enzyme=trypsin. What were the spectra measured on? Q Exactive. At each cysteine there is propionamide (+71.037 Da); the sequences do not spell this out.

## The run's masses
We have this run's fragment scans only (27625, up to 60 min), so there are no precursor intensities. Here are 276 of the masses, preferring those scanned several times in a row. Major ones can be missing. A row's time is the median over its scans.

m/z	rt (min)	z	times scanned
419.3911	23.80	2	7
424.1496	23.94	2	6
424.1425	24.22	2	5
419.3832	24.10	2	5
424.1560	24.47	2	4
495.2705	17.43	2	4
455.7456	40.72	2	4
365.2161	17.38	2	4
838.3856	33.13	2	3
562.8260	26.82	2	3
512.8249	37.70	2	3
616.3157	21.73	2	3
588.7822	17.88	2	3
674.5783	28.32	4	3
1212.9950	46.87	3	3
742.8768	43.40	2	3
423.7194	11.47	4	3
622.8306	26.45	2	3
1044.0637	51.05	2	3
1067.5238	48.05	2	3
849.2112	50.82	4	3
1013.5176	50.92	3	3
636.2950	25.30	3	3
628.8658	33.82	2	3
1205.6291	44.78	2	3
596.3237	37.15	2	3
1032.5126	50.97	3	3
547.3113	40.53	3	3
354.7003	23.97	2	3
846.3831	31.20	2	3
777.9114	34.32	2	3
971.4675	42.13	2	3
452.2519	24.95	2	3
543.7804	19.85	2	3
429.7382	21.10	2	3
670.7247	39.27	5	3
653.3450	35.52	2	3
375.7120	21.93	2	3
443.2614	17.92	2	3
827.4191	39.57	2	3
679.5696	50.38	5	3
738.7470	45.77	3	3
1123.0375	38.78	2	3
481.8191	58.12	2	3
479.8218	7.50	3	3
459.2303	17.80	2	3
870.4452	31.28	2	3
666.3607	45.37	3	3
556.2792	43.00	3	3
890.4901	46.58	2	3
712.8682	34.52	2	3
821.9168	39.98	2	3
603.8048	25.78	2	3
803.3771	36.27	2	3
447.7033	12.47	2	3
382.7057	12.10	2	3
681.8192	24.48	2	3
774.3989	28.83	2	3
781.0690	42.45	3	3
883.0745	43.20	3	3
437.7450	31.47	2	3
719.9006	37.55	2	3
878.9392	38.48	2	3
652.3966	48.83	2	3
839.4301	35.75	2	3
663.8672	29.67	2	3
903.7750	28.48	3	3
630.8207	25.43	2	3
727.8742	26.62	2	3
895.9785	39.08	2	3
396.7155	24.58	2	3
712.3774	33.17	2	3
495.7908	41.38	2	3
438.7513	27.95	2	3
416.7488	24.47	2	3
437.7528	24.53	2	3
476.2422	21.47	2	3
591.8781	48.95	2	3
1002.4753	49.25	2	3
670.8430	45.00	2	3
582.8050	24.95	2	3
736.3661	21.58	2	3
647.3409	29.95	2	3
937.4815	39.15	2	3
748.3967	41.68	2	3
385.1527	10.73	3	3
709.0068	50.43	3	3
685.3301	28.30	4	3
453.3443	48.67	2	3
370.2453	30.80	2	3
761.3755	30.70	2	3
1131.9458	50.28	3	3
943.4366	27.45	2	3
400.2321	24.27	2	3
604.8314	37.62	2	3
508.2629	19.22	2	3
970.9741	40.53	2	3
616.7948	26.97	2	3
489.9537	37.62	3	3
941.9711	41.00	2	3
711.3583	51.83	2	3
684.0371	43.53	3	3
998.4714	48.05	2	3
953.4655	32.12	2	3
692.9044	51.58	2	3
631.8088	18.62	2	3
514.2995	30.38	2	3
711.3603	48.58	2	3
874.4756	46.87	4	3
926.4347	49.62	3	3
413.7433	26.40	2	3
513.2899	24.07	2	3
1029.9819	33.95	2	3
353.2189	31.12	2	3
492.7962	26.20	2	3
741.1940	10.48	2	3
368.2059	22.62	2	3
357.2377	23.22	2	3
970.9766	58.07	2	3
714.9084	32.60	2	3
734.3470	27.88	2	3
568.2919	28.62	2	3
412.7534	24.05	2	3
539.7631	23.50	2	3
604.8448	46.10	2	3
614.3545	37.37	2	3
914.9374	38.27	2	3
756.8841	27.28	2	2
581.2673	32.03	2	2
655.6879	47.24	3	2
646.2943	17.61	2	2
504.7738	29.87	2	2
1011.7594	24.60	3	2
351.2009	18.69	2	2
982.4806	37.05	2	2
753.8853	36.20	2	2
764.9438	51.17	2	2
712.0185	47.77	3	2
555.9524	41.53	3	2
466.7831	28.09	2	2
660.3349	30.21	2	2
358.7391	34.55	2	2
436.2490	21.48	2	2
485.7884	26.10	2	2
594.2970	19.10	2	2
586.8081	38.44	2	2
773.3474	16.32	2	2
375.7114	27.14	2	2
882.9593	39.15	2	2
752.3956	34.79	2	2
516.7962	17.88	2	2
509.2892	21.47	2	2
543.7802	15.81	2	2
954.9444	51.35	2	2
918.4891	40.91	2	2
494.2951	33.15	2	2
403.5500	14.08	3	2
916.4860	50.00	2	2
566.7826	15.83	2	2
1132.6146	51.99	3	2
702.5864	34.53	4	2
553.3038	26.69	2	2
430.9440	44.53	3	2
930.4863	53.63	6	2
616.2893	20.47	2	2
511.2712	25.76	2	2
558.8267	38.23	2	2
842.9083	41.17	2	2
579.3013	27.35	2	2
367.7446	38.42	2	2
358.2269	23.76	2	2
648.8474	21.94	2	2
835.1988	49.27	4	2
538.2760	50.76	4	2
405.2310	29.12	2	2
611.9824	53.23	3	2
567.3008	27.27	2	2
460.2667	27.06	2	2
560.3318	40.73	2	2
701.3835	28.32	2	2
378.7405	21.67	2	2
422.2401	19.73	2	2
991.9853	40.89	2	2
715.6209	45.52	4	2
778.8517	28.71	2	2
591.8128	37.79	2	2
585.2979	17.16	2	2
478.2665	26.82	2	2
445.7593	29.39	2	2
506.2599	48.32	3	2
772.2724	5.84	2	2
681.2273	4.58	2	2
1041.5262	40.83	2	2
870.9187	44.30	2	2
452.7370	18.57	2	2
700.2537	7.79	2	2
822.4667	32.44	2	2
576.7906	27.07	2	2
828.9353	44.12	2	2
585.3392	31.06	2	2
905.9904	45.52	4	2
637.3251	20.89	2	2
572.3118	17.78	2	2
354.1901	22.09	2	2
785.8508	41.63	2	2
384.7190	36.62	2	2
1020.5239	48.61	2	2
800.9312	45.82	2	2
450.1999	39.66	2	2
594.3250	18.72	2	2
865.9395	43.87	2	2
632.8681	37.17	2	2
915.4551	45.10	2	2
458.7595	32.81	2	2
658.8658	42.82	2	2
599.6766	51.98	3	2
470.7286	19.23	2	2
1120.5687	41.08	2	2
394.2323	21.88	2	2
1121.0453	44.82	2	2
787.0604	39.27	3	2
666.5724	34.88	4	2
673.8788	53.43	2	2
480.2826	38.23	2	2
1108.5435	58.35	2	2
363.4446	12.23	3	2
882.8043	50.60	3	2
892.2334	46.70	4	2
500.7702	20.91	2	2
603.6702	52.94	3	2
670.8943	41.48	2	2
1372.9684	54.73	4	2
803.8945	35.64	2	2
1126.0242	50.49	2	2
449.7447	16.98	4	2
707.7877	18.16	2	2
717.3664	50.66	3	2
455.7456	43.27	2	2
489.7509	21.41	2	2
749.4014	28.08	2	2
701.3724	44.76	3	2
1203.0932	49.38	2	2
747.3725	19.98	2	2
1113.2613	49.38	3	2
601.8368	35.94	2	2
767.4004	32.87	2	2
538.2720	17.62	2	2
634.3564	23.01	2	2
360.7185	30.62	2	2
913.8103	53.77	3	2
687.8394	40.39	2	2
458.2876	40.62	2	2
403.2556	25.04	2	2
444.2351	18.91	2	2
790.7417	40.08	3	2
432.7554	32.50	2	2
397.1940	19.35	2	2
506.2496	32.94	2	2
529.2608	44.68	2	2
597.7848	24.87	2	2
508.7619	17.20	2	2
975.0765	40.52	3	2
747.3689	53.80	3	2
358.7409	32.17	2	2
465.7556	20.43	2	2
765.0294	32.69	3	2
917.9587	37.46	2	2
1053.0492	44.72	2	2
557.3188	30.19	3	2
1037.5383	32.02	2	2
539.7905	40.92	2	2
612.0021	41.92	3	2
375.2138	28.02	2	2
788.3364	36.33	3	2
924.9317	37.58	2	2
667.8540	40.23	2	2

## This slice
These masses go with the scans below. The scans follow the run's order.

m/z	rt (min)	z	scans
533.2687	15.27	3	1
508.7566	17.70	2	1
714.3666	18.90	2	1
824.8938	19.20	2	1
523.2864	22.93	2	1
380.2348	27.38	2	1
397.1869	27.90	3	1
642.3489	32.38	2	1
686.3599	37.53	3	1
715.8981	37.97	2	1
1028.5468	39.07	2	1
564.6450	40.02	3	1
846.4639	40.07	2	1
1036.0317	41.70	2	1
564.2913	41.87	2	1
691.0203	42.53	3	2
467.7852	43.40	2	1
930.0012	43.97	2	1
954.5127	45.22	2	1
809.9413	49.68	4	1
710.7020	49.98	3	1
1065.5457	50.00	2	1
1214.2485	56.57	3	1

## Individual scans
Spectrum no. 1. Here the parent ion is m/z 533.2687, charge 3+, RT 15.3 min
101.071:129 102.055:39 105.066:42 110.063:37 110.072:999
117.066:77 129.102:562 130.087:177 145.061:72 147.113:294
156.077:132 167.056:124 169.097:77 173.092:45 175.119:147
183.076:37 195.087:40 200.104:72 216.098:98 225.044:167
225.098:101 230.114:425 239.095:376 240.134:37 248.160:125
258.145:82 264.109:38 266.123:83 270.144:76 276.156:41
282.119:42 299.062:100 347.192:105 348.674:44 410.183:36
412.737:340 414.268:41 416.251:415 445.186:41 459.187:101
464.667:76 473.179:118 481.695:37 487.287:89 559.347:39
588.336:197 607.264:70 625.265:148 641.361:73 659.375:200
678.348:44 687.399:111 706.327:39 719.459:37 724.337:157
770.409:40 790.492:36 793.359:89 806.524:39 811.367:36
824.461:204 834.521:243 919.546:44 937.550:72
Labelled peaks:
| m/z | ion |
|---|---|
| 147.113 | y1 |
| 248.160 | y2 |
| 416.251 | y4 |
| 487.287 | y5 |
| 588.336 | y6 |
| 659.375 | y7 |
| 145.061 | b2 |
| 216.098 | b3 |
| 625.265 | b8 |
| 724.337 | b9 |
| 811.367 | b10 |
| 129.102 | y1-H2O |
| 130.087 | y1-NH3 |
| 641.361 | y7-H2O |
| 770.409 | y8-NH3 |
| 225.098 | b6-H2O++ |
| 607.264 | b8-H2O |
| 706.327 | b9-H2O |
| 793.359 | b10-H2O |
| 117.066 | a2 |
| 169.097 | int(AP) |
| 173.092 | int(AT) |
| 195.087 | int(GH) |
| 200.104 | int(QA) |
| 240.134 | int(APA) |
| 258.145 | int(SAV) |
| 264.109 | int(GHS-H2O) |
| 270.144 | int(TAP) |
| 282.119 | int(GHS) |
| 101.071 | immonium Q |
| 110.072 | immonium H |
Shortlist:
#1 GSAGGHSAVSQATAPATK, probability 0.99

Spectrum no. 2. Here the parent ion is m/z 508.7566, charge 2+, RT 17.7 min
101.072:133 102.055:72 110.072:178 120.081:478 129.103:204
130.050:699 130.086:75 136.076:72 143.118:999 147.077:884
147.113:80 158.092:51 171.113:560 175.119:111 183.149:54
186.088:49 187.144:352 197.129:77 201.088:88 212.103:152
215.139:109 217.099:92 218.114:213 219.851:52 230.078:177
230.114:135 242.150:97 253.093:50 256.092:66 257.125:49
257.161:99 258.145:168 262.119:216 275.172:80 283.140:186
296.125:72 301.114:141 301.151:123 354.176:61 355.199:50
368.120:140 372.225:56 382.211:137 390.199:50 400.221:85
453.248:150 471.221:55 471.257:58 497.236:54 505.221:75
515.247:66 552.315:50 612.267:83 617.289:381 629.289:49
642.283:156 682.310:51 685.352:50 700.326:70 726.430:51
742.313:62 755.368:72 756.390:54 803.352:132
Labelled peaks:
| m/z | ion |
|---|---|
| 147.077 | y1 |
| 218.114 | y2 |
| 617.289 | y6 |
| 171.113 | b2 |
| 242.150 | b3 |
| 400.221 | b5 |
| 471.257 | b6 |
| 685.352 | b8 |
| 130.050 | y1-NH3 |
| 201.088 | y2-NH3 |
| 700.326 | y7-H2O |
| 382.211 | b5-H2O |
| 453.248 | b6-H2O |
| 552.315 | b7-H2O |
| 143.118 | a2 |
| 372.225 | a5 |
| 158.092 | int(NA-CO) |
| 186.088 | int(NA) |
| 212.103 | int(AGT-H2O) |
| 230.078 | int(DN) |
| 230.114 | int(AGT) |
| 301.114 | int(DNA) |
| 301.151 | int(AGTA) |
| 101.072 | immonium Q |
Shortlist:
#1 AVAGTAVDNAQ, probability 0.99

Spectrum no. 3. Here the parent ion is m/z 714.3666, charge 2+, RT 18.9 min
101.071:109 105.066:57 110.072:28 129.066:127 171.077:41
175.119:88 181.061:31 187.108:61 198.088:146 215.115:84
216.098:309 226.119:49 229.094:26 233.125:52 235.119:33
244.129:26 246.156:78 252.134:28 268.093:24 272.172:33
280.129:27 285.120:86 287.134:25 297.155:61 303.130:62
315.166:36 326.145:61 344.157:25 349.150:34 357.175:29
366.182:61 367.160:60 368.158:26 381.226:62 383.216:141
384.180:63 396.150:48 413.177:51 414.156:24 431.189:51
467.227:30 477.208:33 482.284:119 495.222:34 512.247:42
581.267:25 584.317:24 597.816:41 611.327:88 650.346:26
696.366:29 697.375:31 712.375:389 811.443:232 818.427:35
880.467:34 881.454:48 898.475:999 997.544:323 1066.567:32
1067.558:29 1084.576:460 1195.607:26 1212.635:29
Labelled peaks:
| m/z | ion |
|---|---|
| 175.119 | y1 |
| 246.156 | y2 |
| 383.216 | y3 |
| 482.284 | y4 |
| 611.327 | y5 |
| 712.375 | y6 |
| 811.443 | y7 |
| 898.475 | y8 |
| 997.544 | y9 |
| 1084.576 | y10 |
| 1212.635 | y11 |
| 129.066 | b2 |
| 216.098 | b3 |
| 344.157 | b4 |
| 431.189 | b5 |
| 880.467 | y8-H2O |
| 881.454 | y8-NH3 |
| 1066.567 | y10-H2O |
| 1067.558 | y10-NH3 |
| 1195.607 | y11-NH3 |
| 597.816 | y11-H2O++ |
| 198.088 | b3-H2O |
| 326.145 | b4-H2O |
| 413.177 | b5-H2O |
| 512.247 | b6-H2O |
| 101.071 | a2 |
| 187.108 | int(SV) |
| 285.120 | int(SQS-H2O) |
| 287.134 | int(ASQ) |
| 297.155 | int(QSV-H2O) |
| 303.130 | int(SQS) |
| 315.166 | int(QSV) |
| 467.227 | int(TEVH) |
| 110.072 | immonium H |
Shortlist:
#1 GASQSVSVTEVHAR, probability 0.99

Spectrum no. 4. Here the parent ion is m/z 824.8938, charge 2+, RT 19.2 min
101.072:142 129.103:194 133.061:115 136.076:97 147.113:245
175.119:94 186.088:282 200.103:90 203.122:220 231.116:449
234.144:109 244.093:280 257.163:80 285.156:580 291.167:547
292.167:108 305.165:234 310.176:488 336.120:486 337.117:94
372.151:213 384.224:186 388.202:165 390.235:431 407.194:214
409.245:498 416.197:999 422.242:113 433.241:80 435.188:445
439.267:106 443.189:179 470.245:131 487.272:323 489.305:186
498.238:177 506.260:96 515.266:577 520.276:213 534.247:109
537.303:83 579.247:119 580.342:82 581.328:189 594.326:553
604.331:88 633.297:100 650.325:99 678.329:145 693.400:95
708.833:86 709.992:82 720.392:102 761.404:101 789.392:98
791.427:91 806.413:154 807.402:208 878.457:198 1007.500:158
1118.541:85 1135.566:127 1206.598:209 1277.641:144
Labelled peaks:
| m/z | ion |
|---|---|
| 147.113 | y1 |
| 433.241 | y4 |
| 520.276 | y5 |
| 720.392 | y7 |
| 791.427 | y8 |
| 878.457 | y9 |
| 1007.500 | y10 |
| 1135.566 | y11 |
| 1206.598 | y12 |
| 1277.641 | y13 |
| 244.093 | b2 |
| 372.151 | b3 |
| 443.189 | b4 |
| 129.103 | y1-H2O |
| 1118.541 | y11-NH3 |
| 101.072 | immonium Q |
Shortlist:
#1 DQQAAQESASLSSQAK, probability 0.99

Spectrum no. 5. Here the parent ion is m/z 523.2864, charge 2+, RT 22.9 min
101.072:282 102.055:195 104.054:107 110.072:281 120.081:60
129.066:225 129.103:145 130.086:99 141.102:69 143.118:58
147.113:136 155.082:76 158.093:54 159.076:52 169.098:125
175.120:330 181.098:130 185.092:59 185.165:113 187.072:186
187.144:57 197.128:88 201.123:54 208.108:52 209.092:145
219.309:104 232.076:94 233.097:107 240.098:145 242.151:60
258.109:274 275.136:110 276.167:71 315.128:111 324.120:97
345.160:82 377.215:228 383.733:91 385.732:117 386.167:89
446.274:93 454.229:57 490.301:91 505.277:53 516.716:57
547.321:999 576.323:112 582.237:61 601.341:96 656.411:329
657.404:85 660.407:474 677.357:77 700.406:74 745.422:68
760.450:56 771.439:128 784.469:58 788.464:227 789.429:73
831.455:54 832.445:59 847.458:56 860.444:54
Labelled peaks:
| m/z | ion |
|---|---|
| 175.120 | y1 |
| 276.167 | y2 |
| 377.215 | y3 |
| 490.301 | y4 |
| 547.321 | y5 |
| 660.407 | y6 |
| 788.464 | y7 |
| 129.066 | b2 |
| 258.109 | b3 |
| 386.167 | b4 |
| 158.093 | y1-NH3 |
| 771.439 | y7-NH3 |
| 385.732 | y7-H2O++ |
| 240.098 | b3-H2O |
| 101.072 | a2 |
| 159.076 | int(GE-CO) |
| 187.072 | int(GE) |
| 242.151 | int(QL) |
| 102.055 | immonium E |
Shortlist:
#1 AGEQLGLTTR, probability 0.99

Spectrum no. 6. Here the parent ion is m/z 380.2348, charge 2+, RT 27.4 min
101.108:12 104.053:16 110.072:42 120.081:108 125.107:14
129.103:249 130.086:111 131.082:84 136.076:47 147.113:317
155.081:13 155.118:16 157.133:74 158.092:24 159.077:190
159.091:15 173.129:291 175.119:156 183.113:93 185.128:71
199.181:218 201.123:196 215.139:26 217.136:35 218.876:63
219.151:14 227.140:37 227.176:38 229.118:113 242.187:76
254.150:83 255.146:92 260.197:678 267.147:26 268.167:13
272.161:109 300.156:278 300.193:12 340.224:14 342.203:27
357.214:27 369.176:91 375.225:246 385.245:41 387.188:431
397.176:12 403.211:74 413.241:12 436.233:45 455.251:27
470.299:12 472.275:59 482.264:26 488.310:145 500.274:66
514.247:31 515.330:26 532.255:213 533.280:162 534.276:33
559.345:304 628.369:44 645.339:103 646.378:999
Labelled peaks:
| m/z | ion |
|---|---|
| 147.113 | y1 |
| 260.197 | y2 |
| 375.225 | y3 |
| 488.310 | y4 |
| 559.345 | y5 |
| 646.378 | y6 |
| 201.123 | b2 |
| 272.161 | b3 |
| 385.245 | b4 |
| 500.274 | b5 |
| 129.103 | y1-H2O |
| 130.086 | y1-NH3 |
| 242.187 | y2-H2O |
| 357.214 | y3-H2O |
| 470.299 | y4-H2O |
| 628.369 | y6-H2O |
| 183.113 | b2-H2O |
| 254.150 | b3-H2O |
| 482.264 | b5-H2O |
| 173.129 | a2 |
| 472.275 | a5 |
| 131.082 | int(SA-CO) |
| 157.133 | int(AL-CO) |
| 159.077 | int(SA) |
| 185.128 | int(AL) |
| 229.118 | int(LD) |
| 300.156 | int(ALD) |
| 342.203 | int(LDL) |
| 387.188 | int(SALD) |
| 413.241 | int(ALDL) |
| 101.108 | immonium K |
Shortlist:
#1 ISALDLK, probability 0.98

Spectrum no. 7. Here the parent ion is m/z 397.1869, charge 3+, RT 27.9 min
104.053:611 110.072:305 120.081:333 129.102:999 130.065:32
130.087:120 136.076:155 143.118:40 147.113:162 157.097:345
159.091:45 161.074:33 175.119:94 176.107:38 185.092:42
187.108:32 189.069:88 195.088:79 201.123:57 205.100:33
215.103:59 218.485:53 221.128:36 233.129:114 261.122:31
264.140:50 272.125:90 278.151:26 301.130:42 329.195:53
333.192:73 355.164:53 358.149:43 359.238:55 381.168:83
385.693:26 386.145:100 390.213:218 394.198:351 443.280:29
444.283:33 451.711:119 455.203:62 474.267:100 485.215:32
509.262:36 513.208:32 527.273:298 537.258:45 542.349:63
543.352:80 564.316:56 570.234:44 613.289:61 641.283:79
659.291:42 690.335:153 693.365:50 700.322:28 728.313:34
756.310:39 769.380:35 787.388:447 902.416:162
Labelled peaks:
| m/z | ion |
|---|---|
| 147.113 | y1 |
| 333.192 | y2 |
| 390.213 | y3 |
| 527.273 | y4 |
| 264.140 | y4++ |
| 690.335 | y5 |
| 787.388 | y6 |
| 394.198 | y6++ |
| 902.416 | y7 |
| 451.711 | y7++ |
| 189.069 | b2 |
| 129.102 | y1-H2O |
| 130.087 | y1-NH3 |
| 509.262 | y4-H2O |
| 161.074 | a2 |
| 157.097 | int(GV) |
| 187.108 | int(VD-CO) |
| 195.088 | int(HG) |
| 215.103 | int(VD) |
| 233.129 | int(PY-CO) |
| 261.122 | int(PY) |
| 272.125 | int(GVD) |
| 301.130 | int(YH) |
| 358.149 | int(YHG) |
| 381.168 | int(HGW) |
| 455.203 | int(PYHG) |
| 513.208 | int(DPYH) |
| 641.283 | int(PYHGW) |
| 104.053 | immonium M |
| 110.072 | immonium H |
| 136.076 | immonium Y |
| 159.091 | immonium W |
Shortlist:
#1 MGVDPYHGWK, probability 0.99

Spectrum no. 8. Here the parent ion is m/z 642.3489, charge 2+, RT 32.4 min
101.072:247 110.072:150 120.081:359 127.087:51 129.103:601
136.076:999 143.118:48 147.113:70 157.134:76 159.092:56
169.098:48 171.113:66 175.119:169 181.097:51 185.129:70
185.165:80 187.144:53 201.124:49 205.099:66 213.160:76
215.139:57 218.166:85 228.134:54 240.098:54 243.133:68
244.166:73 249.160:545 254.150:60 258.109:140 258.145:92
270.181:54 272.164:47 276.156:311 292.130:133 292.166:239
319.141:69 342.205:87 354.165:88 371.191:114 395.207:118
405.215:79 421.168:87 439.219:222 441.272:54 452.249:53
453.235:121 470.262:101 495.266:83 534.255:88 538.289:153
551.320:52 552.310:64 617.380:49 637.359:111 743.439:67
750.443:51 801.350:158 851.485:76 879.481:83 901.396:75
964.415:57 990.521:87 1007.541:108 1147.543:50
Labelled peaks:
| m/z | ion |
|---|---|
| 276.156 | y2 |
| 439.219 | y3 |
| 538.289 | y4 |
| 637.359 | y5 |
| 750.443 | y6 |
| 879.481 | y7 |
| 1007.541 | y8 |
| 405.215 | b3 |
| 534.255 | b4 |
| 258.145 | y2-H2O |
| 495.266 | y8-H2O++ |
| 990.521 | b8-H2O |
| 249.160 | a2 |
| 342.205 | int(EIV) |
| 371.191 | int(QEI) |
| 441.272 | int(EIVV) |
| 470.262 | int(QEIV) |
| 101.072 | immonium Q |
| 136.076 | immonium Y |
Shortlist:
#1 LYQEIVVYKE, probability 0.99
Apparently also in the isolation window: FGNYGSFDYGR [z=2] - y1 175.119, b2 205.099, b3 319.141, y3 395.207, y7 801.350, y8 964.415

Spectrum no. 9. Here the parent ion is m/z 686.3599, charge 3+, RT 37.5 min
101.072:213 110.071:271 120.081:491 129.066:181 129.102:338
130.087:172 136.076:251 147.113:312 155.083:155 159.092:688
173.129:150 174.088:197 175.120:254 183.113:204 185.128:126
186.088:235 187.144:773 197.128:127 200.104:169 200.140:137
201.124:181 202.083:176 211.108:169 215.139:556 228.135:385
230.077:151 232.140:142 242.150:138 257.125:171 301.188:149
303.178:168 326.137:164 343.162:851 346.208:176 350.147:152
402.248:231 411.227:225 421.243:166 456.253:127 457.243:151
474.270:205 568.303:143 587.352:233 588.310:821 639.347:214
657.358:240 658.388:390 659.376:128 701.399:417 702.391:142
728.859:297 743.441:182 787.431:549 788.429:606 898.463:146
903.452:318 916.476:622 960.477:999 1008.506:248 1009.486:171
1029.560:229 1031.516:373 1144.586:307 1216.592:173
Labelled peaks:
| m/z | ion |
|---|---|
| 175.120 | y1 |
| 232.140 | y2 |
| 303.178 | y3 |
| 402.248 | y4 |
| 588.310 | y6 |
| 701.399 | y7 |
| 788.429 | y8 |
| 903.452 | y9 |
| 960.477 | y10 |
| 1031.516 | y11 |
| 1216.592 | y14 |
| 215.139 | b2 |
| 657.358 | b8 |
| 197.128 | b2-H2O |
| 639.347 | b8-H2O |
| 187.144 | a2 |
| 186.088 | int(AGG) |
| 200.104 | int(AAG) |
| 228.135 | int(VAG) |
| 242.150 | int(GAI) |
| 257.125 | int(AGGA) |
Shortlist:
#1 TLATAAGAIAGGAAGN[Deamidated]SIGEVAGR, probability 0.99

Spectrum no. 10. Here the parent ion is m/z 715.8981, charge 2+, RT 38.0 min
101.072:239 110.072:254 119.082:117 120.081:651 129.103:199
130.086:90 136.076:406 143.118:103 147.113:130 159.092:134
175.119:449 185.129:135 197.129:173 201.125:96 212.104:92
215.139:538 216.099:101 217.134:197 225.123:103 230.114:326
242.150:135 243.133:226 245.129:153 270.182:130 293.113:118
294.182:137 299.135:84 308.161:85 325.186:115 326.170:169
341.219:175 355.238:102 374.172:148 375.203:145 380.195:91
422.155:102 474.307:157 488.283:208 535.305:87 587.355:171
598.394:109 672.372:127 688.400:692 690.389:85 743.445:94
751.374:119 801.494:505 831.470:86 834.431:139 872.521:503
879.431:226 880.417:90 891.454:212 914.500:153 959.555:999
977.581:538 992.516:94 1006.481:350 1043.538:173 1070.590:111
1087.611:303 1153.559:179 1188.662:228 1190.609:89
Labelled peaks:
| m/z | ion |
|---|---|
| 175.119 | y1 |
| 375.203 | y3 |
| 488.283 | y4 |
| 587.355 | y5 |
| 688.400 | y6 |
| 872.521 | y8 |
| 959.555 | y9 |
| 1087.611 | y10 |
| 1188.662 | y11 |
| 243.133 | b2 |
| 1070.590 | y10-NH3 |
| 535.305 | y10-H2O++ |
| 225.123 | b2-H2O |
| 326.170 | b3-H2O |
| 215.139 | a2 |
| 185.129 | int(AI) |
| 201.125 | int(TV) |
| 212.104 | int(TQ-H2O) |
| 216.099 | int(QS) |
| 230.114 | int(TQ) |
| 101.072 | immonium Q |
Shortlist:
#1 ELTQSAITVLAER, probability 0.99

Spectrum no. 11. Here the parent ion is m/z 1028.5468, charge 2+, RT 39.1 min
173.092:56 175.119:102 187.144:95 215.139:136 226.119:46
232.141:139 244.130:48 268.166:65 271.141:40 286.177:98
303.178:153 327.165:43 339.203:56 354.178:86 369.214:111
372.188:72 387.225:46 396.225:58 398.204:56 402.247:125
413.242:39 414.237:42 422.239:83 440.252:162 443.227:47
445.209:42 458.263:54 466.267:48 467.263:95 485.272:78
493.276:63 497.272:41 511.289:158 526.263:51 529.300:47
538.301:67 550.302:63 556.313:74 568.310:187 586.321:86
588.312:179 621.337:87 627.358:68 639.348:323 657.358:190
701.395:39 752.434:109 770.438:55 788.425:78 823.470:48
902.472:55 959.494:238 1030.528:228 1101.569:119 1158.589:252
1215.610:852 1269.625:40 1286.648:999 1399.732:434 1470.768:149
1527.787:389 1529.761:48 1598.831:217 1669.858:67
Relative to scan 9, the neutral mass is about 0.98 Da lighter. Recurring here: that scan's b8, y1, y2, y3, y4, y6, y7 and y8. Moved by the same mass: scan 9's y9 to 902.472, y10 to 959.494, y11 to 1030.528, y14 to 1215.610.
Labelled peaks:
| m/z | ion |
|---|---|
| 175.119 | y1 |
| 232.141 | y2 |
| 303.178 | y3 |
| 402.247 | y4 |
| 588.312 | y6 |
| 701.395 | y7 |
| 788.425 | y8 |
| 902.472 | y9 |
| 959.494 | y10 |
| 1030.528 | y11 |
| 1101.569 | y12 |
| 1158.589 | y13 |
| 1215.610 | y14 |
| 1286.648 | y15 |
| 1399.732 | y16 |
| 1470.768 | y17 |
| 1527.787 | y18 |
| 1598.831 | y19 |
| 1669.858 | y20 |
| 215.139 | b2 |
| 286.177 | b3 |
| 387.225 | b4 |
| 458.263 | b5 |
| 529.300 | b6 |
| 586.321 | b7 |
| 657.358 | b8 |
| 770.438 | b9 |
| 1269.625 | y15-NH3 |
| 268.166 | b3-H2O |
| 369.214 | b4-H2O |
| 440.252 | b5-H2O |
| 511.289 | b6-H2O |
| 568.310 | b7-H2O |
| 639.348 | b8-H2O |
| 752.434 | b9-H2O |
| 823.470 | b10-H2O |
| 187.144 | a2 |
| 173.092 | int(AT) |
| 226.119 | int(ATA-H2O) |
| 244.130 | int(ATA) |
| 271.141 | int(AAGA) |
| 372.188 | int(GNSI) |
Shortlist:
#1 TLATAAGAIAGGAAGNSIGEVAGR, probability 0.99

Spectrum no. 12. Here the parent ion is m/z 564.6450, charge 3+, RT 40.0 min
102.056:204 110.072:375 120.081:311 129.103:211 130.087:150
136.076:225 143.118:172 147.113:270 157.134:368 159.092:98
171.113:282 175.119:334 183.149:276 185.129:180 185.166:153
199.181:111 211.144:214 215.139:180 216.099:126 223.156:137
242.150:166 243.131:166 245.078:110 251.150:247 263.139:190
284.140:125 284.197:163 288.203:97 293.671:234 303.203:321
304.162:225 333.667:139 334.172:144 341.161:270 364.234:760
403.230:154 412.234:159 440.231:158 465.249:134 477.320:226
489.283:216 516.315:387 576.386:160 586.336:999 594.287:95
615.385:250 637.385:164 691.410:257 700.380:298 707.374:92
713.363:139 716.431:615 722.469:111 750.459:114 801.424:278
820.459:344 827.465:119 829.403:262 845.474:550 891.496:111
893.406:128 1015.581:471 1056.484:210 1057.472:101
Labelled peaks:
| m/z | ion |
|---|---|
| 147.113 | y1 |
| 303.203 | y3 |
| 489.283 | y4 |
| 586.336 | y5 |
| 293.671 | y5++ |
| 700.380 | y6 |
| 801.424 | y7 |
| 364.234 | b3 |
| 477.320 | b4 |
| 576.386 | b5 |
| 691.410 | b6 |
| 820.459 | b7 |
| 891.496 | b8 |
| 129.103 | y1-H2O |
| 130.087 | y1-NH3 |
| 199.181 | a2 |
| 341.161 | int(PWG) |
| 440.231 | int(PWGV) |
| 465.249 | int(HIVD) |
| 102.056 | immonium E |
| 110.072 | immonium H |
| 159.092 | immonium W |
Shortlist:
#1 LLHIVDEATNPWGVK, probability 0.99

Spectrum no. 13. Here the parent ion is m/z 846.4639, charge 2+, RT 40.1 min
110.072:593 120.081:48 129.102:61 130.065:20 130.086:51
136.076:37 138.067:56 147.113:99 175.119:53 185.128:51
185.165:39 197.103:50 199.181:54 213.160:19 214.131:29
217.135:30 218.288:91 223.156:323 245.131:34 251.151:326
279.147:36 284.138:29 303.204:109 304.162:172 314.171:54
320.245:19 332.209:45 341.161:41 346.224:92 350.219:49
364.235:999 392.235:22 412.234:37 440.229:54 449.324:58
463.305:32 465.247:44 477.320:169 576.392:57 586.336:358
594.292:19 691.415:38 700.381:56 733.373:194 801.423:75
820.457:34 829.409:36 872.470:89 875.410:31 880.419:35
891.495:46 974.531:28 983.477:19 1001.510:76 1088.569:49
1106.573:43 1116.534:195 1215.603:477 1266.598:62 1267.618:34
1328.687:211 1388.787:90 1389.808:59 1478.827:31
The same neutral mass as scan 12, at another charge and at about the same time. The peaks in common include that scan's b6, b7, b8, y1, y3, y5, y6 and y7.
Labelled peaks:
| m/z | ion |
|---|---|
| 147.113 | y1 |
| 303.204 | y3 |
| 586.336 | y5 |
| 700.381 | y6 |
| 801.423 | y7 |
| 872.470 | y8 |
| 1001.510 | y9 |
| 1116.534 | y10 |
| 1215.603 | y11 |
| 1328.687 | y12 |
| 733.373 | y13++ |
| 364.235 | b3 |
| 477.320 | b4 |
| 576.392 | b5 |
| 691.415 | b6 |
| 820.457 | b7 |
| 891.495 | b8 |
| 129.102 | y1-H2O |
| 130.086 | y1-NH3 |
| 346.224 | b3-H2O |
| 974.531 | b9-H2O |
| 1088.569 | b10-H2O |
| 199.181 | a2 |
| 449.324 | a4 |
| 185.165 | int(IV-CO) |
| 213.160 | int(IV) |
| 223.156 | int(LH-CO) |
| 251.151 | int(LH) |
| 284.138 | int(PW) |
| 341.161 | int(PWG) |
| 350.219 | int(HIV) |
| 440.229 | int(PWGV) |
| 463.305 | int(LHIV) |
| 465.247 | int(HIVD) |
| 110.072 | immonium H |
Shortlist:
#1 LLHIVDEATNPWGVK, probability 0.99

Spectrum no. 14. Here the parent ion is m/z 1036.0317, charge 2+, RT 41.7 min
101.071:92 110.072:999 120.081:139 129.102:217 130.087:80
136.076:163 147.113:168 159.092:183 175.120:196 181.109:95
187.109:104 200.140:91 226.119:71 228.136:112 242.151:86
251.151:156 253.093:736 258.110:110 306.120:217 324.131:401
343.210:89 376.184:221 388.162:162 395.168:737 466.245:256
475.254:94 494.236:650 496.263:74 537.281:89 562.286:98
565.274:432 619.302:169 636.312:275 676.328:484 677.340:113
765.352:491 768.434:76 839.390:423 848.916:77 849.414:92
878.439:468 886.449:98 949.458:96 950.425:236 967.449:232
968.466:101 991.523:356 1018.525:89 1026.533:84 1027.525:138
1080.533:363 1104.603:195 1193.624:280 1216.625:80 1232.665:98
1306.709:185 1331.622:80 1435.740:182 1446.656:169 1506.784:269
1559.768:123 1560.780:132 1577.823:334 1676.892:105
Labelled peaks:
| m/z | ion |
|---|---|
| 147.113 | y1 |
| 376.184 | y3 |
| 475.254 | y4 |
| 562.286 | y5 |
| 619.302 | y6 |
| 676.328 | y7 |
| 839.390 | y8 |
| 967.449 | y9 |
| 1080.533 | y10 |
| 1193.624 | y11 |
| 1306.709 | y12 |
| 1435.740 | y13 |
| 1506.784 | y14 |
| 1577.823 | y15 |
| 1676.892 | y16 |
| 253.093 | b2 |
| 324.131 | b3 |
| 395.168 | b4 |
| 494.236 | b5 |
| 565.274 | b6 |
| 636.312 | b7 |
| 765.352 | b8 |
| 878.439 | b9 |
| 991.523 | b10 |
| 496.263 | b10++ |
| 1104.603 | b11 |
| 1232.665 | b12 |
| 129.102 | y1-H2O |
| 130.087 | y1-NH3 |
| 950.425 | y9-NH3 |
| 1560.780 | y15-NH3 |
| 306.120 | b3-H2O |
| 466.245 | a5 |
| 537.281 | a6 |
| 187.109 | int(SV) |
| 242.151 | int(IQ) |
| 258.110 | int(DAA) |
| 101.071 | immonium Q |
| 110.072 | immonium H |
| 136.076 | immonium Y |
Shortlist:
#1 HDAAVAAEIIIQYGGSVNDK, probability 0.99

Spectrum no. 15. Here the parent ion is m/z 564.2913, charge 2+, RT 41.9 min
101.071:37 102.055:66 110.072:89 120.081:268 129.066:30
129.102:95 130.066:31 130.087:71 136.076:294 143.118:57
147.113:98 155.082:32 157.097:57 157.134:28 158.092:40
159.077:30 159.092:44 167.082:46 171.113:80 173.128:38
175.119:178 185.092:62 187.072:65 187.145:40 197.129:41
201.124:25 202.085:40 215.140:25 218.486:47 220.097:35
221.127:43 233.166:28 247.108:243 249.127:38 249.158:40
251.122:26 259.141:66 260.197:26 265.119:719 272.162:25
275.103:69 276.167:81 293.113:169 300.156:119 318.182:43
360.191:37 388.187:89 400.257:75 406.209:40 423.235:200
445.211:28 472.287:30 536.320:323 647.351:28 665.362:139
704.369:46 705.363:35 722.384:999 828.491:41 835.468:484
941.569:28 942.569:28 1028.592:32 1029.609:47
Labelled peaks:
| m/z | ion |
|---|---|
| 175.119 | y1 |
| 276.167 | y2 |
| 423.235 | y3 |
| 536.320 | y4 |
| 665.362 | y5 |
| 722.384 | y6 |
| 835.468 | y7 |
| 293.113 | b2 |
| 158.092 | y1-NH3 |
| 259.141 | y2-NH3 |
| 406.209 | y3-NH3 |
| 647.351 | y5-H2O |
| 704.369 | y6-H2O |
| 705.363 | y6-NH3 |
| 275.103 | b2-H2O |
| 388.187 | b3-H2O |
| 445.211 | b4-H2O |
| 102.055 | a1 |
| 265.119 | a2 |
| 143.118 | int(LG-CO) |
| 159.077 | int(GE-CO) |
| 171.113 | int(LG) |
| 187.072 | int(GE) |
| 300.156 | int(LGE) |
| 120.081 | immonium F |
| 136.076 | immonium Y |
Shortlist:
#1 EYLGELFTR, probability 0.99

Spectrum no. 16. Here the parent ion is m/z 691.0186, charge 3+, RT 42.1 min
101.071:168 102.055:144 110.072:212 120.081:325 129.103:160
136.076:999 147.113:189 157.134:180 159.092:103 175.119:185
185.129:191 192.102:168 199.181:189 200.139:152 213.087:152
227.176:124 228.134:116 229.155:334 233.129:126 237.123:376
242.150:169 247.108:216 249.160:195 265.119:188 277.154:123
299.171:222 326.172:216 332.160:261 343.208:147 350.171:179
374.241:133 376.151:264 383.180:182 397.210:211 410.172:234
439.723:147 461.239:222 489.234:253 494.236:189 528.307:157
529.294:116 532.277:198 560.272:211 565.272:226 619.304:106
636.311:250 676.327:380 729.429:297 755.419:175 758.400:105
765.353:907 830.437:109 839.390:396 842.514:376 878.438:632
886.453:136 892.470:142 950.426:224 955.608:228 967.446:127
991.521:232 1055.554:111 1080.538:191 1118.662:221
Same neutral mass as scan 14, at another charge and at about the same time. The peaks in common include that scan's b9, b10, y1, y6, y7, y8, y9 and y10.
Labelled peaks:
| m/z | ion |
|---|---|
| 147.113 | y1 |
| 619.304 | y6 |
| 676.327 | y7 |
| 839.390 | y8 |
| 967.446 | y9 |
| 1080.538 | y10 |
| 494.236 | b5 |
| 565.272 | b6 |
| 636.311 | b7 |
| 765.353 | b8 |
| 383.180 | b8++ |
| 878.438 | b9 |
| 439.723 | b9++ |
| 991.521 | b10 |
| 129.103 | y1-H2O |
| 950.426 | y9-NH3 |
| 830.437 | y16-NH3++ |
| 242.150 | int(AAV) |
| 101.071 | immonium Q |
| 102.055 | immonium E |
| 110.072 | immonium H |
| 136.076 | immonium Y |
Shortlist:
#1 HDAAVAAEIIIQYGGSVNDK, probability 0.99
Apparently also in the isolation window: YTYLINQLNIK [z=2] - b2 265.119, y3 374.241, y6 729.429, y7 842.514, y9 1118.662

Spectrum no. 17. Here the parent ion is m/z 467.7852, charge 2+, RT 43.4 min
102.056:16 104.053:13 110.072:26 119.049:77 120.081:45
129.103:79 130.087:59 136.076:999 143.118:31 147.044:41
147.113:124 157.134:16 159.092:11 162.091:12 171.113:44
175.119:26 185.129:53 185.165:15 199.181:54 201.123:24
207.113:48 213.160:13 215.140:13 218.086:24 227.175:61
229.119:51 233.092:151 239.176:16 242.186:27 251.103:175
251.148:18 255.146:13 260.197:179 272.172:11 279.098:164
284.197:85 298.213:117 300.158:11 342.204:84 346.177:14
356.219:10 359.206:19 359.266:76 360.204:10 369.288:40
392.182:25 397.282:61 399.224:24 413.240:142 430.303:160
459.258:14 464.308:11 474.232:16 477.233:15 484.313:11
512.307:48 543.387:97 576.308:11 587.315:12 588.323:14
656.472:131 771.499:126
Labelled peaks:
| m/z | ion |
|---|---|
| 147.113 | y1 |
| 260.197 | y2 |
| 359.266 | y3 |
| 430.303 | y4 |
| 543.387 | y5 |
| 656.472 | y6 |
| 771.499 | y7 |
| 279.098 | b2 |
| 392.182 | b3 |
| 576.308 | b5 |
| 129.103 | y1-H2O |
| 130.087 | y1-NH3 |
| 242.186 | y2-H2O |
| 251.103 | a2 |
| 143.118 | int(AV-CO) |
| 157.134 | int(IA-CO) |
| 171.113 | int(AV) |
| 185.129 | int(IA) |
| 185.165 | int(VL-CO) |
| 199.181 | int(LI-CO) |
| 201.123 | int(DL-CO) |
| 213.160 | int(VL) |
| 227.175 | int(LI) |
| 229.119 | int(DL) |
| 284.197 | int(IAV) |
| 298.213 | int(LIA) |
| 342.204 | int(DLI) |
| 397.282 | int(LIAV) |
| 413.240 | int(DLIA) |
| 136.076 | immonium Y |
Shortlist:
#1 YDLIAVLK, probability 0.99

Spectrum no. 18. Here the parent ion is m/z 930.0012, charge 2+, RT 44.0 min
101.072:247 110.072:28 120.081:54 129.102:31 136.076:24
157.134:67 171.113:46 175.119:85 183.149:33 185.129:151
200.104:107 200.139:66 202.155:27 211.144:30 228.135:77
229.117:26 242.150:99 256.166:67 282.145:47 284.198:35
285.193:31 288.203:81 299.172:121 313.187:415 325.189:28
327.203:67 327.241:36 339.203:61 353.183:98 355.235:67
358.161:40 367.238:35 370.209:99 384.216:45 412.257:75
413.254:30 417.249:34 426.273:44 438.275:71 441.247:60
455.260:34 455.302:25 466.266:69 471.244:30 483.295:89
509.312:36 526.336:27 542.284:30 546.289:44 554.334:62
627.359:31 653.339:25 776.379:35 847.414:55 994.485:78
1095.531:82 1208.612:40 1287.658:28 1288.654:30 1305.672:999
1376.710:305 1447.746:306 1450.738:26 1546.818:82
Labelled peaks:
| m/z | ion |
|---|---|
| 175.119 | y1 |
| 288.203 | y2 |
| 417.249 | y3 |
| 546.289 | y4 |
| 776.379 | y6 |
| 847.414 | y7 |
| 994.485 | y8 |
| 1095.531 | y9 |
| 1208.612 | y10 |
| 1305.672 | y11 |
| 653.339 | y11++ |
| 1376.710 | y12 |
| 1447.746 | y13 |
| 1546.818 | y14 |
| 185.129 | b2 |
| 313.187 | b3 |
| 412.257 | b4 |
| 483.295 | b5 |
| 554.334 | b6 |
| 1287.658 | y11-H2O |
| 1288.654 | y11-NH3 |
| 466.266 | b5-NH3 |
| 157.134 | a2 |
| 285.193 | a3 |
| 455.302 | a5 |
| 526.336 | a6 |
| 171.113 | int(VA) |
| 183.149 | int(PL-CO) |
| 200.104 | int(AQ) |
| 200.139 | int(QV-CO) |
| 211.144 | int(PL) |
| 228.135 | int(QV) |
| 242.150 | int(VAA) |
| 299.172 | int(AQV) |
| 339.203 | int(VAAP) |
| 370.209 | int(AQVA) |
| 101.072 | immonium Q |
| 120.081 | immonium F |
Shortlist:
#1 LAQVAAPLTFATEEEIR, probability 0.99

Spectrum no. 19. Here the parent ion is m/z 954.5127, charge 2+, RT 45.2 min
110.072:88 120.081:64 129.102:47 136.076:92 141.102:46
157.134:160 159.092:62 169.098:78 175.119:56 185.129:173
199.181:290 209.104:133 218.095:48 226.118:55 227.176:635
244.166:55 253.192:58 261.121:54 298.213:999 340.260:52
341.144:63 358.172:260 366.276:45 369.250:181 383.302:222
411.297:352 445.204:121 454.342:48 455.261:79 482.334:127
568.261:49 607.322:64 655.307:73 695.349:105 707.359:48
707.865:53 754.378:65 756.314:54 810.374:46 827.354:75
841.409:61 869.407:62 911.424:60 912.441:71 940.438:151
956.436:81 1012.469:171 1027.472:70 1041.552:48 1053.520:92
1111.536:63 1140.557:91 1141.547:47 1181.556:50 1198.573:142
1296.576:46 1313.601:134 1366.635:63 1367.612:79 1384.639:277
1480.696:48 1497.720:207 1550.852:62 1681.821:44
Labelled peaks:
| m/z | ion |
|---|---|
| 261.121 | y3 |
| 358.172 | y4 |
| 445.204 | y5 |
| 695.349 | y7 |
| 810.374 | y8 |
| 911.424 | y9 |
| 1012.469 | y10 |
| 1111.536 | y11 |
| 1198.573 | y12 |
| 1313.601 | y13 |
| 1384.639 | y14 |
| 1497.720 | y15 |
| 227.176 | b2 |
| 298.213 | b3 |
| 411.297 | b4 |
| 1550.852 | b15 |
| 341.144 | y4-NH3 |
| 1181.556 | y12-NH3 |
| 1296.576 | y13-NH3 |
| 1366.635 | y14-H2O |
| 1367.612 | y14-NH3 |
| 1480.696 | y15-NH3 |
| 199.181 | a2 |
| 383.302 | a4 |
| 141.102 | int(PA-CO) |
| 157.134 | int(LA-CO) |
| 169.098 | int(PA) |
| 185.129 | int(LA) |
| 226.118 | int(PAG) |
| 369.250 | int(AILA) |
| 110.072 | immonium H |
Shortlist:
#1 ILAILADSVTTDHISPAGN, probability 0.99

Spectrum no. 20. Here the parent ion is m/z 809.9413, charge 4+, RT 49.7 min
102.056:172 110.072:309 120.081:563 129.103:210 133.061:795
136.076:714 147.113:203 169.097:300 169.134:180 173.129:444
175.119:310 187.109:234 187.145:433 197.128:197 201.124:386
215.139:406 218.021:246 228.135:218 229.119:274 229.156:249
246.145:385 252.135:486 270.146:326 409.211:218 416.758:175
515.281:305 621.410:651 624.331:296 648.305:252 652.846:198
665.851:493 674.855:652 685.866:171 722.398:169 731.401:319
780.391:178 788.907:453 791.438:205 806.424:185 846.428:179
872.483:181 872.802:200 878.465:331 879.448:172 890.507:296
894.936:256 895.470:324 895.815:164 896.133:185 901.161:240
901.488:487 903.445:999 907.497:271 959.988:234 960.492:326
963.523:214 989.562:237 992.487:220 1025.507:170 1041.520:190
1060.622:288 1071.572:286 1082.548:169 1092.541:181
Labelled peaks: no ion series assigned
Shortlist: no reliable match

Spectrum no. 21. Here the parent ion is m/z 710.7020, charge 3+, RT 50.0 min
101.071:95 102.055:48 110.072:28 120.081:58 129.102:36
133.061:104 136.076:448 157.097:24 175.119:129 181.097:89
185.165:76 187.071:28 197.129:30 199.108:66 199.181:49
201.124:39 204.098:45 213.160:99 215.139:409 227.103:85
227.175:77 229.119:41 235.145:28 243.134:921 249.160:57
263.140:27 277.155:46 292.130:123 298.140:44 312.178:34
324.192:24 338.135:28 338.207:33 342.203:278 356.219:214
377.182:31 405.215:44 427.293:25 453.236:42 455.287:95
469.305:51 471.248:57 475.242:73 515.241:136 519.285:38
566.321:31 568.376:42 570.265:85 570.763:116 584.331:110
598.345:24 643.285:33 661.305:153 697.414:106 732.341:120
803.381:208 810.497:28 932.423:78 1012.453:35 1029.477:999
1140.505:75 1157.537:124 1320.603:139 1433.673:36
Labelled peaks:
| m/z | ion |
|---|---|
| 175.119 | y1 |
| 312.178 | y2 |
| 475.242 | y3 |
| 661.305 | y5 |
| 732.341 | y6 |
| 803.381 | y7 |
| 932.423 | y8 |
| 1029.477 | y9 |
| 515.241 | y9++ |
| 1157.537 | y10 |
| 1320.603 | y11 |
| 1433.673 | y12 |
| 243.134 | b2 |
| 342.203 | b3 |
| 455.287 | b4 |
| 584.331 | b5 |
| 697.414 | b6 |
| 810.497 | b7 |
| 1012.453 | y9-NH3 |
| 1140.505 | y10-NH3 |
| 570.265 | y10-H2O++ |
| 570.763 | y10-NH3++ |
| 324.192 | b3-H2O |
| 566.321 | b5-H2O |
| 215.139 | a2 |
| 427.293 | a4 |
| 185.165 | int(VL-CO) |
| 187.071 | int(GE) |
| 199.108 | int(PE-CO) |
| 199.181 | int(LL-CO) |
| 201.124 | int(EV-CO) |
| 213.160 | int(VL) |
| 227.103 | int(PE) |
| 227.175 | int(LL) |
| 229.119 | int(EV) |
| 249.160 | int(LY-CO) |
| 277.155 | int(LY) |
| 292.130 | int(YQ) |
| 298.140 | int(PEA) |
| 338.207 | int(LEL-H2O) |
| 356.219 | int(LEL) |
| 405.215 | int(LYQ) |
| 469.305 | int(LELL) |
| 471.248 | int(EVLE) |
| 519.285 | int(ELLY) |
| 101.071 | immonium Q |
| 102.055 | immonium E |
| 110.072 | immonium H |
| 136.076 | immonium Y |
Shortlist:
#1 IEVLELLYQPEAAGEYHR, probability 0.99

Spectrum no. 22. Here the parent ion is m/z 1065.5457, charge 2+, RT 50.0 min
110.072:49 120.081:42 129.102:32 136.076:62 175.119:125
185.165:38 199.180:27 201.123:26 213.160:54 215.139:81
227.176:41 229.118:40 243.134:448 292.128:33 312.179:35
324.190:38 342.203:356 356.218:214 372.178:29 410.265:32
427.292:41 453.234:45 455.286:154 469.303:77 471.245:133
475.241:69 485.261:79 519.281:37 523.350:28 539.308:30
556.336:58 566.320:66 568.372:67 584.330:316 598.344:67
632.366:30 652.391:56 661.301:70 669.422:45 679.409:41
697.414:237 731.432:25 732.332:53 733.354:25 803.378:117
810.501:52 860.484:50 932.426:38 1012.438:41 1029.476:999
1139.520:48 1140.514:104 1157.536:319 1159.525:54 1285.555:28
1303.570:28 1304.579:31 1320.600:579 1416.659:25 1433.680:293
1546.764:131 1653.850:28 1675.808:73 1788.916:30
Same neutral mass as scan 21, in a different charge state and at about the same time. Shared peaks include that scan's y3, y5, y7, y8, y9, y10, y11 and y12.
Labelled peaks:
| m/z | ion |
|---|---|
| 175.119 | y1 |
| 312.179 | y2 |
| 475.241 | y3 |
| 661.301 | y5 |
| 803.378 | y7 |
| 932.426 | y8 |
| 1029.476 | y9 |
| 1157.536 | y10 |
| 1320.600 | y11 |
| 1433.680 | y12 |
| 1546.764 | y13 |
| 1675.808 | y14 |
| 243.134 | b2 |
| 342.203 | b3 |
| 455.286 | b4 |
| 584.330 | b5 |
| 697.414 | b6 |
| 810.501 | b7 |
| 1139.520 | y10-H2O |
| 1140.514 | y10-NH3 |
| 1303.570 | y11-NH3 |
| 1416.659 | y12-NH3 |
| 324.190 | b3-H2O |
| 566.320 | b5-H2O |
| 679.409 | b6-H2O |
| 215.139 | a2 |
| 427.292 | a4 |
| 556.336 | a5 |
| 669.422 | a6 |
| 185.165 | int(VL-CO) |
| 199.180 | int(LL-CO) |
| 201.123 | int(EV-CO) |
| 213.160 | int(VL) |
| 227.176 | int(LL) |
| 229.118 | int(EV) |
| 292.128 | int(YQ) |
| 356.218 | int(LEL) |
| 469.303 | int(LELL) |
| 471.245 | int(EVLE) |
| 519.281 | int(ELLY) |
| 110.072 | immonium H |
| 136.076 | immonium Y |
| 1304.579 | y11-NH3 isotope |
Shortlist:
#1 IEVLELLYQPEAAGEYHR, probability 0.99

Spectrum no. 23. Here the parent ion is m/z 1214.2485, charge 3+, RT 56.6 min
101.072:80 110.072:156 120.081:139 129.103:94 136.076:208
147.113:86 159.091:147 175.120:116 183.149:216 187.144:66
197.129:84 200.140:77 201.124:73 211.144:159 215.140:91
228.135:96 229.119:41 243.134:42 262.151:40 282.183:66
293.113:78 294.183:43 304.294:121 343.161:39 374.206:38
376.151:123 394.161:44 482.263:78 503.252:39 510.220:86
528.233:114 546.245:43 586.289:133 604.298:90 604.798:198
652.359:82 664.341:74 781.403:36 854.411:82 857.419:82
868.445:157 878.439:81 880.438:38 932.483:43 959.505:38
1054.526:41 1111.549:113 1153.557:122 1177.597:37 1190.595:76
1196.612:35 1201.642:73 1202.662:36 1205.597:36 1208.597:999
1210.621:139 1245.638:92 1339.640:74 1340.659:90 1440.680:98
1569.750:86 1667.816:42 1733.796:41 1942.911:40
Labelled peaks:
| m/z | ion |
|---|---|
| 147.113 | y1 |
| 652.359 | y6 |
| 781.403 | y7 |
| 868.445 | y8 |
| 1054.526 | y9 |
| 1111.549 | y10 |
| 1208.597 | y11 |
| 604.798 | y11++ |
| 1339.640 | y12 |
| 1440.680 | y13 |
| 1942.911 | y17 |
| 229.119 | b2 |
| 546.245 | b5 |
| 1569.750 | b15 |
| 129.103 | y1-H2O |
| 1190.595 | y11-H2O |
| 528.233 | b5-H2O |
| 880.438 | b9-H2O |
| 201.124 | a2 |
| 183.149 | int(PL-CO) |
| 211.144 | int(PL) |
| 215.140 | int(IE-CO) |
| 243.134 | int(IE) |
| 282.183 | int(PLA) |
| 293.113 | int(YE) |
| 374.206 | int(PIY) |
| 376.151 | int(YET-H2O) |
| 394.161 | int(YET) |
| 482.263 | int(PLAAE) |
| 503.252 | int(EPIY) |
| 604.298 | int(PIYET) |
| 120.081 | immonium F |
| 136.076 | immonium Y |
| 159.091 | immonium W |
Shortlist:
#1 EVDTTPLAAEGWEGIEPIYETMPGWSETTFGVK, probability 0.90

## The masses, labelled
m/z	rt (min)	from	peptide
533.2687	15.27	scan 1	GSAGGHSAVSQATAPATK
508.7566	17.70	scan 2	AVAGTAVDNAQ
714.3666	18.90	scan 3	GASQSVSVTEVHAR
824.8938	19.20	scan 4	DQQAAQESASLSSQAK
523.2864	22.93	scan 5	AGEQLGLTTR
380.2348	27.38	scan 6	ISALDLK
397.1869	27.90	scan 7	MGVDPYHGWK
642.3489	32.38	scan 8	LYQEIVVYKE
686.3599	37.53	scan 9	TLATAAGAIAGGAAGN[Deamidated]SIGEVAGR
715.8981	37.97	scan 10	ELTQSAITVLAER
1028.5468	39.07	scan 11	TLATAAGAIAGGAAGNSIGEVAGR
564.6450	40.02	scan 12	LLHIVDEATNPWGVK
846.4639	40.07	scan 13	LLHIVDEATNPWGVK
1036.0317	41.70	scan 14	HDAAVAAEIIIQYGGSVNDK
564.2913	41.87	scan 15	EYLGELFTR
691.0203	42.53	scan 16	HDAAVAAEIIIQYGGSVNDK
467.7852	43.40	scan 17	YDLIAVLK
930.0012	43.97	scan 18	LAQVAAPLTFATEEEIR
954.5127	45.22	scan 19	ILAILADSVTTDHISPAGN
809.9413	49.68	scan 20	unknown
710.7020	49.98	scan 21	IEVLELLYQPEAAGEYHR
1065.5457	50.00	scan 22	IEVLELLYQPEAAGEYHR
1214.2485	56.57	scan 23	EVDTTPLAAEGWEGIEPIYETMPGWSETTFGVK